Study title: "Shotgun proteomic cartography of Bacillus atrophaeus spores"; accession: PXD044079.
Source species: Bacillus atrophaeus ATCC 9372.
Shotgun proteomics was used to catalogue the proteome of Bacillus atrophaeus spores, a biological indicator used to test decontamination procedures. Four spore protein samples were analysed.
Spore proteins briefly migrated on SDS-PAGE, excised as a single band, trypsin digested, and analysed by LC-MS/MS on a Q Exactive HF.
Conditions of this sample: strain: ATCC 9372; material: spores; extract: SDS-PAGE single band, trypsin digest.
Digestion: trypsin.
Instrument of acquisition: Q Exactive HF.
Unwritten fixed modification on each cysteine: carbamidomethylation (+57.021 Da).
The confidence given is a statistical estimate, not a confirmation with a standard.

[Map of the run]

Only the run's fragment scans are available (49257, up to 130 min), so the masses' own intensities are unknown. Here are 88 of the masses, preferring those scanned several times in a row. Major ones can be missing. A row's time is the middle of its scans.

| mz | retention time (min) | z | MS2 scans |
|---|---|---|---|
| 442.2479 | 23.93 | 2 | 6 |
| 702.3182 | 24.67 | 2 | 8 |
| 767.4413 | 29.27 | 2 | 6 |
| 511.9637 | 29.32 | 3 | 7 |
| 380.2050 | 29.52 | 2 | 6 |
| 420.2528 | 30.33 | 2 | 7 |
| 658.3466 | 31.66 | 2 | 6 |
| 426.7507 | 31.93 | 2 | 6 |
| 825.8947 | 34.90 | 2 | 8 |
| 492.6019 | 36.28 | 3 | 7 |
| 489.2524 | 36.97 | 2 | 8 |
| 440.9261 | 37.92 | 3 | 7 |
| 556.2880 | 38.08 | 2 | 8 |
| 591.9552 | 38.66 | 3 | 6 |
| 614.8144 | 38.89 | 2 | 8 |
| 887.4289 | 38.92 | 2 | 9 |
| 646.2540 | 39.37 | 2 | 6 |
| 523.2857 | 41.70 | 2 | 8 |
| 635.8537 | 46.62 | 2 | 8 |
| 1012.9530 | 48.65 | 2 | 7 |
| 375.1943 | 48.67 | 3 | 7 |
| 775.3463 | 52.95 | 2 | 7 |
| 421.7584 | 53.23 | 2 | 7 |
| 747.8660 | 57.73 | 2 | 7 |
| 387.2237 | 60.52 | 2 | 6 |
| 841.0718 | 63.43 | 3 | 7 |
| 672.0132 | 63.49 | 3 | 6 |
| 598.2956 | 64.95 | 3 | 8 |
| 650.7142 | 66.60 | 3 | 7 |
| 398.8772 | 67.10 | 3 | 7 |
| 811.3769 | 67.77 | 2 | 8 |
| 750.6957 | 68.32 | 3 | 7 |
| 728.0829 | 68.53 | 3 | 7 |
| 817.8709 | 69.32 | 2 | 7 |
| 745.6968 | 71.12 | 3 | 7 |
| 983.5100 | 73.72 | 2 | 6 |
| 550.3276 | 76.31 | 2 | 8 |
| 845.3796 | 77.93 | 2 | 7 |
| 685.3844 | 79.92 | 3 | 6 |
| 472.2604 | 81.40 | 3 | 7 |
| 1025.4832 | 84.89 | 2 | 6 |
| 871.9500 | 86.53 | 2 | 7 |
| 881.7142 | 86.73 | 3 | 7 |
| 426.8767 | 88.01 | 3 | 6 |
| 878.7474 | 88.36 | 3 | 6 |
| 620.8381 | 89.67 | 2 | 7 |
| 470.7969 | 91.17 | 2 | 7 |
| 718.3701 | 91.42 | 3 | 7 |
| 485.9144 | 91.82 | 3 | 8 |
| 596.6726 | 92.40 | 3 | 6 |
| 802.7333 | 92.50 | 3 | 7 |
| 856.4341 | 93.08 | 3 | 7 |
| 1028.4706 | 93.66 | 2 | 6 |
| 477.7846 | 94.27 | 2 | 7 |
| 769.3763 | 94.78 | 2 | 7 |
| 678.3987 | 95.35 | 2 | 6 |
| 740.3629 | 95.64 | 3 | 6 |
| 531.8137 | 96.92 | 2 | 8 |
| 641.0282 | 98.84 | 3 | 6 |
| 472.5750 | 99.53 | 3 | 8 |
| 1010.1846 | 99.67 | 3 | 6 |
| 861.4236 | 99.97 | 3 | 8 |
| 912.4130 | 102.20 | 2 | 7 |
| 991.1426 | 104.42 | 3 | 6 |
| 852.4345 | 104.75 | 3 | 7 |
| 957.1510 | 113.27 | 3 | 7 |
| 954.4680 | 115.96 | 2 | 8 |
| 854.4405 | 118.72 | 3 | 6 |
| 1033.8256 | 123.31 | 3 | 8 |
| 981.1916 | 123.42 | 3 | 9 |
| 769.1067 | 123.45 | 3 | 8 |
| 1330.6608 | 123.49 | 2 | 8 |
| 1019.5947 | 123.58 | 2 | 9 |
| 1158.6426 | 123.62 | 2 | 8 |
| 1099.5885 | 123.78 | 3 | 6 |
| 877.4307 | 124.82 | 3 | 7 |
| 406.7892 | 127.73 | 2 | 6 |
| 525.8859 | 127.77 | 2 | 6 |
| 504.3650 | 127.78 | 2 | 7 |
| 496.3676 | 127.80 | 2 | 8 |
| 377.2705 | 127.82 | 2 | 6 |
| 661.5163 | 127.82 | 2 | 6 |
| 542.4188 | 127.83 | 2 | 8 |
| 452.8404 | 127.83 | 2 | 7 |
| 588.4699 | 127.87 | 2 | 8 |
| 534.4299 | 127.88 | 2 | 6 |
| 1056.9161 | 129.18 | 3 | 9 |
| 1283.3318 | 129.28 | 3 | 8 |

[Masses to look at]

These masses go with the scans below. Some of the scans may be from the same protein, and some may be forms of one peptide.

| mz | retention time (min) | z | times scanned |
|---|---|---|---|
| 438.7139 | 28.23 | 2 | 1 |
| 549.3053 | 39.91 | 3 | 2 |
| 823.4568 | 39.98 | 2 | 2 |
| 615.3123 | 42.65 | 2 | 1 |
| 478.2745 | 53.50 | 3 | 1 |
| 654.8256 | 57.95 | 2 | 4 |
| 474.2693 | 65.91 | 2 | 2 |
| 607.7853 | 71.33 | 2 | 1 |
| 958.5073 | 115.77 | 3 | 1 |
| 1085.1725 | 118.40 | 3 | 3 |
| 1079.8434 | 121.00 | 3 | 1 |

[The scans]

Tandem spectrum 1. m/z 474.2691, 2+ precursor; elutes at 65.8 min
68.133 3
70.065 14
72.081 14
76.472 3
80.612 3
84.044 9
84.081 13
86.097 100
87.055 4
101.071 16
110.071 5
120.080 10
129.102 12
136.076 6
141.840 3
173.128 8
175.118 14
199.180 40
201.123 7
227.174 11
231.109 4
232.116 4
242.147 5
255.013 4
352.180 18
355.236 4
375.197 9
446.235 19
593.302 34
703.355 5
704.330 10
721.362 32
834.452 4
Ranked matches: {"LLQFAAER": "99%"}
From: Endoribonuclease YbeY (ybeY, A0ABM5LZI7)
Assignments: 175.118 -> y1, 375.197 -> y3, 446.235 -> y4, 593.302 -> y5, 721.362 -> y6, 834.452 -> y7, 227.174 -> b2, 355.236 -> b3, 703.355 -> y6-H2O, 704.330 -> y6-NH3, 352.180 -> y6-H2O^2, 199.180 -> a2, 242.147 -> internal LQ, 84.044 -> imm(E-H2O), 86.097 -> imm(L/I), 101.071 -> imm(Q), 120.080 -> imm(F)

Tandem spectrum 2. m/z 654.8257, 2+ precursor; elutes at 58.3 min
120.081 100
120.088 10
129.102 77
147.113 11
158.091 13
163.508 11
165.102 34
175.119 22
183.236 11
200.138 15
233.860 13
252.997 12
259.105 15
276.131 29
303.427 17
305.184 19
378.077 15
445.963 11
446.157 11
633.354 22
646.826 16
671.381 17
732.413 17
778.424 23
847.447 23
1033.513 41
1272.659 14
Ranked matches: {"FQDADVAASVSAK": "99%"}
From: DUF3231 family protein (BATR1942_00400, A0ABN3Z5Q1)
Assignments: 147.113 -> y1, 305.184 -> y3, 633.354 -> y7, 732.413 -> y8, 847.447 -> y9, 1033.513 -> y11, 276.131 -> b2, 129.102 -> y1-H2O, 200.138 -> y2-H2O, 259.105 -> b2-NH3, 120.081 -> imm(F)

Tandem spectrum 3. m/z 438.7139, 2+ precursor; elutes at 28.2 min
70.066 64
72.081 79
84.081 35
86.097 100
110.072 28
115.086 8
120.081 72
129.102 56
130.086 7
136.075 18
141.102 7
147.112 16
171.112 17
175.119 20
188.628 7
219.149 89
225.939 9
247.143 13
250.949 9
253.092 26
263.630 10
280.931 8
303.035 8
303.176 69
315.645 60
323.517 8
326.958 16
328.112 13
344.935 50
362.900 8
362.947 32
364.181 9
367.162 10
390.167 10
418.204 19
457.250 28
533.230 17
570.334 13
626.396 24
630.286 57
Ranked matches: {"FVPDDQR": "99%"}
From: 4-diphosphocytidyl-2-C-methyl-D-erythritol kinase (ipk, A0ABM5M399)
Assignments: 175.119 -> y1, 303.176 -> y2, 418.204 -> y3, 533.230 -> y4, 630.286 -> y5, 315.645 -> y5^2, 247.143 -> b2, 219.149 -> a2, 328.112 -> internal PDD, 70.066 -> imm(P), 72.081 -> imm(V), 120.081 -> imm(F)

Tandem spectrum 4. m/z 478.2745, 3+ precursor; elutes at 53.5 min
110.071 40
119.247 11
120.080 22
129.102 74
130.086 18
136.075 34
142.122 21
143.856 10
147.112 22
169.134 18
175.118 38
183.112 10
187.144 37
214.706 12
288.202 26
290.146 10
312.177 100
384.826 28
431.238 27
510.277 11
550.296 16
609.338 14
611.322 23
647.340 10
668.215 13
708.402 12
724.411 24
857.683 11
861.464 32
Ranked matches: {"ITGTVVHIAIDHR as its M+1 isotope": "99%"}
From: Cd(2+)-exporting ATPase (BATR1942_14705, A0ABM5M105)
Assignments: 175.118 -> y1, 312.177 -> y2, 611.322 -> y5, 724.411 -> y6, 861.464 -> y7, 431.238 -> y7^2, 609.338 -> y11^2, 708.402 -> b7, 187.144 -> a2, 110.071 -> imm(H)

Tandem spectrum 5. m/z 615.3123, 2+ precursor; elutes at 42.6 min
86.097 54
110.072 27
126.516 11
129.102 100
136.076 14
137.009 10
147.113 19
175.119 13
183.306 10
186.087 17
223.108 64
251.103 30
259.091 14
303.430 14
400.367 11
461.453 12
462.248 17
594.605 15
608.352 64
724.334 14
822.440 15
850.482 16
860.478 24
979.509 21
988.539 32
Ranked matches: {"SYEEIPGHGIK": "90%"}
From: Cd(2+)-exporting ATPase (BATR1942_14705, A0ABM5M105)
Assignments: 147.113 -> y1, 608.352 -> y6, 850.482 -> y8, 251.103 -> b2, 129.102 -> y1-H2O, 223.108 -> a2, 259.091 -> internal EE, 462.248 -> internal PGHGI, 86.097 -> imm(L/I), 110.072 -> imm(H), 136.076 -> imm(Y)

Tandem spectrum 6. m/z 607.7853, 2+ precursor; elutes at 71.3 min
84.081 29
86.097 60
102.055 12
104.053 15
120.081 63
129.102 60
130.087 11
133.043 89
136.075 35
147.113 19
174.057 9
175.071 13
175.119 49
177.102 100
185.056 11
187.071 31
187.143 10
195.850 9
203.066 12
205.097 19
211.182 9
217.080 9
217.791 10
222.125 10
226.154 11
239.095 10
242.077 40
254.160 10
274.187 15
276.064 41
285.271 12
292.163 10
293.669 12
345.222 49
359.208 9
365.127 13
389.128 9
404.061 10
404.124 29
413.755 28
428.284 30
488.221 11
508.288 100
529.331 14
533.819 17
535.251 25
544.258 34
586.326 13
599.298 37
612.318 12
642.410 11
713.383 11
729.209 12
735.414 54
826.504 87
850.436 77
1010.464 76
Ranked matches: {"GFCDQVYAVR": "99%"}
From: 4-diphosphocytidyl-2-C-methyl-D-erythritol kinase (ipk, A0ABM5M399)
Assignments: 175.119 -> y1, 274.187 -> y2, 345.222 -> y3, 508.288 -> y4, 735.414 -> y6, 850.436 -> y7, 1010.464 -> y8, 205.097 -> b2, 365.127 -> b3, 177.102 -> a2, 276.064 -> internal CD, 404.124 -> internal CDQ, 120.081 -> imm(F), 133.043 -> imm(C(cam)), 136.075 -> imm(Y)
Likely interfering peptide: DSGEPSLTPLAK (2+, m/z 607.82): 147.113 -> y1, 203.066 -> b2, 389.128 -> b4, 428.284 -> y4, 529.331 -> y5, 826.504 -> y8

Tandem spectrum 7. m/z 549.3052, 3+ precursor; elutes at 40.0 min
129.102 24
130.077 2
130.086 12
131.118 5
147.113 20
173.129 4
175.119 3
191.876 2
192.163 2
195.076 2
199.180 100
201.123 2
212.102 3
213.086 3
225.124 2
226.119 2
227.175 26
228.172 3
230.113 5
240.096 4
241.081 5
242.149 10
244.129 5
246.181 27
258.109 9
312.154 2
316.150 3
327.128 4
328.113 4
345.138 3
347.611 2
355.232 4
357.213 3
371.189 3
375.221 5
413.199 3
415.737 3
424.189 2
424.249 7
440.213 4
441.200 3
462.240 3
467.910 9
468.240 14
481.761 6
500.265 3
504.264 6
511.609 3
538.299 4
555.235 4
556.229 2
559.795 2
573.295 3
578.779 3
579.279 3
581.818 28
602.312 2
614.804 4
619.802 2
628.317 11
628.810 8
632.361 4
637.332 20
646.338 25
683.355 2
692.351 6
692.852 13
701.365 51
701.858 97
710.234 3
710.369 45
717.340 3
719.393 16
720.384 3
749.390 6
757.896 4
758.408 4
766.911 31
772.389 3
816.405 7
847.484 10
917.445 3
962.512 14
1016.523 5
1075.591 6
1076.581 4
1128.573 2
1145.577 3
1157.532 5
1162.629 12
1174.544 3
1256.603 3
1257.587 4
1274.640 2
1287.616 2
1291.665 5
Ranked matches: {"LLQESIDKSKEEVK": "99%"}
From: DUF3231 family protein (BATR1942_00400, A0ABN3Z5Q1)
Assignments: 147.113 -> y1, 246.181 -> y2, 375.221 -> y3, 504.264 -> y4, 632.361 -> y5, 719.393 -> y6, 847.484 -> y7, 424.249 -> y7^2, 962.512 -> y8, 481.761 -> y8^2, 1075.591 -> y9, 538.299 -> y9^2, 1162.629 -> y10, 581.818 -> y10^2, 1291.665 -> y11, 646.338 -> y11^2, 710.369 -> y12^2, 766.911 -> y13^2, 511.609 -> y13^3, 227.175 -> b2, 355.232 -> b3, 129.102 -> y1-H2O, 130.086 -> y1-NH3, 228.172 -> y2-H2O, 357.213 -> y3-H2O, 415.737 -> y7-NH3^2, 1274.640 -> y11-NH3, 637.332 -> y11-H2O^2, 701.365 -> y12-H2O^2, 701.858 -> y12-NH3^2, 757.896 -> y13-H2O^2, 692.351 -> b12-NH3^2, 199.180 -> a2, 173.129 -> internal SI-CO, 201.123 -> internal SI, 230.113 -> internal QE-CO, 240.096 -> internal QE-H2O, 242.149 -> internal LQ, 244.129 -> internal DK, 258.109 -> internal QE, 316.150 -> internal SID, 327.128 -> internal QES-H2O, 345.138 -> internal QES, 371.189 -> internal LQE

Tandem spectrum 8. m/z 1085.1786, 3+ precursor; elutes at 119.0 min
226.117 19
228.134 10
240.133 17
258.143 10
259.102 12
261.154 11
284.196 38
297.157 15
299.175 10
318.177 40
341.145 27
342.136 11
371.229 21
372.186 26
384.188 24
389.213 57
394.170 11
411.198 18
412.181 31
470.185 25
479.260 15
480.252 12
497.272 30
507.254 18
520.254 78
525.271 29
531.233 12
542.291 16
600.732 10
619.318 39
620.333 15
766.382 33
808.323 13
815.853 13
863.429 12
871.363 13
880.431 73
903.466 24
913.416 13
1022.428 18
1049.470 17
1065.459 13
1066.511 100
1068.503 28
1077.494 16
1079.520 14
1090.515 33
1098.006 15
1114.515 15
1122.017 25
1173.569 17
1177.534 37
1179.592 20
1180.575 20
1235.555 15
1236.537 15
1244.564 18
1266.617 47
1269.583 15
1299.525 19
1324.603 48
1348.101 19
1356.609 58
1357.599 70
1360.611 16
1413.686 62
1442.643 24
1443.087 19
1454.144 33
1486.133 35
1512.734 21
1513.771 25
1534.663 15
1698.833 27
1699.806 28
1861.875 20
Ranked matches: {"GILSGNPQDEPM[+15.9949]HYGEVFSLWNFVMAGNK": "99%"}
From: DUF3231 family protein (BATR1942_00400, A0ABN3Z5Q1)
Assignments: 261.154 -> y2, 318.177 -> y3, 389.213 -> y4, 520.254 -> y5, 619.318 -> y6, 766.382 -> y7, 880.431 -> y8, 1066.511 -> y9, 1179.592 -> y10, 1266.617 -> y11, 1413.686 -> y12, 1698.833 -> y15, 1861.875 -> y16, 1122.017 -> y19^2, 1356.609 -> y23^2, 284.196 -> b3, 371.229 -> b4, 542.291 -> b6, 871.363 -> b16^2, 1244.564 -> b22^2, 372.186 -> y4-NH3, 1049.470 -> y9-NH3, 1177.534 -> y20-H2O^2, 1324.603 -> y23-CH4SO^2, 1348.101 -> y23-NH3^2, 525.271 -> b6-NH3, 1090.515 -> b11-H2O, 1235.555 -> b22-H2O^2, 226.117 -> internal PQ, 240.133 -> internal LSG-H2O, 258.143 -> internal LSG, 259.102 -> internal SGN, 341.145 -> internal PQD, 470.185 -> internal PQDE

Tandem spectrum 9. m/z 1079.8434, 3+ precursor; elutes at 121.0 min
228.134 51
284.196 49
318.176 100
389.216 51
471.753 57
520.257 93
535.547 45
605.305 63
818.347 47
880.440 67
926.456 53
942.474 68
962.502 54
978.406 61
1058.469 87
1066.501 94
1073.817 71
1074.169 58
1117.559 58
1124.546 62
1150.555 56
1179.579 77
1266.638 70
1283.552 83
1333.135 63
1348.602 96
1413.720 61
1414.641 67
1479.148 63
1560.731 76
Relative to scan 8, this peptide measures about 16.01 Da lighter. The peaks in common include scan 8's b3, y3, y4, y5, y8, y9, y10 and y11. Shifted by that mass, divided by the ion's charge: scan 8's y23^2 to 1348.602.
Ranked matches: {"GILSGNPQDEPMHYGEVFSLWNFVMAGNK": "90%"}
From: DUF3231 family protein (BATR1942_00400, A0ABN3Z5Q1)
Assignments: 318.176 -> y3, 389.216 -> y4, 520.257 -> y5, 880.440 -> y8, 1066.501 -> y9, 1179.579 -> y10, 1266.638 -> y11, 1413.720 -> y12, 1348.602 -> y23^2, 284.196 -> b3, 1074.169 -> p-NH3^3

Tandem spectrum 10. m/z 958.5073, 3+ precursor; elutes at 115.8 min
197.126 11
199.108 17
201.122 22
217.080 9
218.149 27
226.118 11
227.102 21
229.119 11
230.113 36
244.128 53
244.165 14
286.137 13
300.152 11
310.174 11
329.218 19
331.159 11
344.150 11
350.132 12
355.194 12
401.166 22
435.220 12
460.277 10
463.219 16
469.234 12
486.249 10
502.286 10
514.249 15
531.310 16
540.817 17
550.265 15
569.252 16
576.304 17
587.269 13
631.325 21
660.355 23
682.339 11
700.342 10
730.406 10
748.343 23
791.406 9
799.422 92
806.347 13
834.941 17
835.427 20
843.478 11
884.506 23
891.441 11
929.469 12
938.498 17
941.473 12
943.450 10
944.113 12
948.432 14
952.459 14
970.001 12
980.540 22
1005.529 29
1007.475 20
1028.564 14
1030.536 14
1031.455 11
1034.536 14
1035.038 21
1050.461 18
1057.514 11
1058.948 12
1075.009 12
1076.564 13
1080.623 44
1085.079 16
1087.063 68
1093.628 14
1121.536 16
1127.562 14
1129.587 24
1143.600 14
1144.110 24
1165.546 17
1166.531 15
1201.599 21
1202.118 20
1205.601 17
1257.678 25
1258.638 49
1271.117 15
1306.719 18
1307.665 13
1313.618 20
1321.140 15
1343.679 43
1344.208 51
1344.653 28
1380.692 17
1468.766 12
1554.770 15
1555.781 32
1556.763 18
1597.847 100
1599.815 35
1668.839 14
Ranked matches: {"SVGIDDIYADLLPQDKVEQIEALEAK as its M+1 isotope": "90%"}
From: Cd(2+)-exporting ATPase (BATR1942_14705, A0ABM5M105)
Assignments: 218.149 -> y2, 460.277 -> y4, 531.310 -> y5, 660.355 -> y6, 1030.536 -> y9, 1129.587 -> y10, 1257.678 -> y11, 1597.847 -> y14, 799.422 -> y14^2, 970.001 -> y17^2, 1005.529 -> y18^2, 1087.063 -> y19^2, 1143.600 -> y20^2, 1258.638 -> y22^2, 1343.679 -> y24^2, 244.128 -> b3, 587.269 -> b6, 700.342 -> b7, 201.122 -> y2-NH3, 226.118 -> b3-H2O, 569.252 -> b6-H2O, 682.339 -> b7-H2O, 1031.455 -> b10-H2O, 286.137 -> internal GID, 300.152 -> internal ADL, 350.132 -> internal YAD, 401.166 -> internal GIDD, 463.219 -> internal DIYA, 469.234 -> internal PQDK, 1144.110 -> y20^2 M+1

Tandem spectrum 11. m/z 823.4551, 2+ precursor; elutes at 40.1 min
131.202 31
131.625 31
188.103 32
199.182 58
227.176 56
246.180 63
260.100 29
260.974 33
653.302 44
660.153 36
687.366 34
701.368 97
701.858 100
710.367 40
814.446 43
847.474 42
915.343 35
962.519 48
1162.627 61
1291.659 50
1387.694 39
Same neutral mass as scan 7, in a different charge state and at about the same time. Recurring here: scan 7's b2, y2, y7, y8, y10, y11 and y12^2.
Ranked matches: {"LLQESIDKSKEEVK": "90%"}
From: DUF3231 family protein (BATR1942_00400, A0ABN3Z5Q1)
Assignments: 246.180 -> y2, 847.474 -> y7, 962.519 -> y8, 1162.627 -> y10, 1291.659 -> y11, 710.367 -> y12^2, 227.176 -> b2, 701.368 -> y12-H2O^2, 701.858 -> y12-NH3^2, 199.182 -> a2, 814.446 -> p-H2O^2

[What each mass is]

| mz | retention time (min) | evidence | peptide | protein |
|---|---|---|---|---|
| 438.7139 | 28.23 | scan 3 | FVPDDQR | ipk |
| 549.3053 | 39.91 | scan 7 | LLQESIDKSKEEVK | DUF3231 family protein (A0ABN3Z5Q1) |
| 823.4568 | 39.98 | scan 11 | LLQESIDKSKEEVK | DUF3231 family protein (A0ABN3Z5Q1) |
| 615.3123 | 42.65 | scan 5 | SYEEIPGHGIK | Cd(2+)-exporting ATPase (A0ABM5M105) |
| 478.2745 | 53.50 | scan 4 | ITGTVVHIAIDHR as its M+1 isotope | Cd(2+)-exporting ATPase (A0ABM5M105) |
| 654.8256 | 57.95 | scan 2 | FQDADVAASVSAK | DUF3231 family protein (A0ABN3Z5Q1) |
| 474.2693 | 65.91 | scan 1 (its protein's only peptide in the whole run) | LLQFAAER | ybeY (rests on one peptide) |
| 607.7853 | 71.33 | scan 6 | GFCDQVYAVR | ipk |
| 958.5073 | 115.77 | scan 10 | SVGIDDIYADLLPQDKVEQIEALEAK as its M+1 isotope | Cd(2+)-exporting ATPase (A0ABM5M105) |
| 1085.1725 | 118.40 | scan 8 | GILSGNPQDEPM[+15.9949]HYGEVFSLWNFVMAGNK | DUF3231 family protein (A0ABN3Z5Q1) |
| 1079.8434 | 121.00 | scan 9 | GILSGNPQDEPMHYGEVFSLWNFVMAGNK | DUF3231 family protein (A0ABN3Z5Q1) |

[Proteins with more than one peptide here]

- Scans 2, 7, 8, 9 and 11: 3 peptides of DUF3231 family protein (BATR1942_00400, A0ABN3Z5Q1). These scans cover residues 2-30, 50-63 and 97-109 of its 171 residues.
- Scans 3 and 6: 2 peptides of 4-diphosphocytidyl-2-C-methyl-D-erythritol kinase (ipk, A0ABM5M399). These scans cover residues 59-65 and 271-280 of its 289 residues.
- Scans 4, 5 and 10: 3 peptides of Cd(2+)-exporting ATPase (BATR1942_14705, A0ABM5M105). These scans cover residues 462-472, 500-512 and 559-584 of its 703 residues.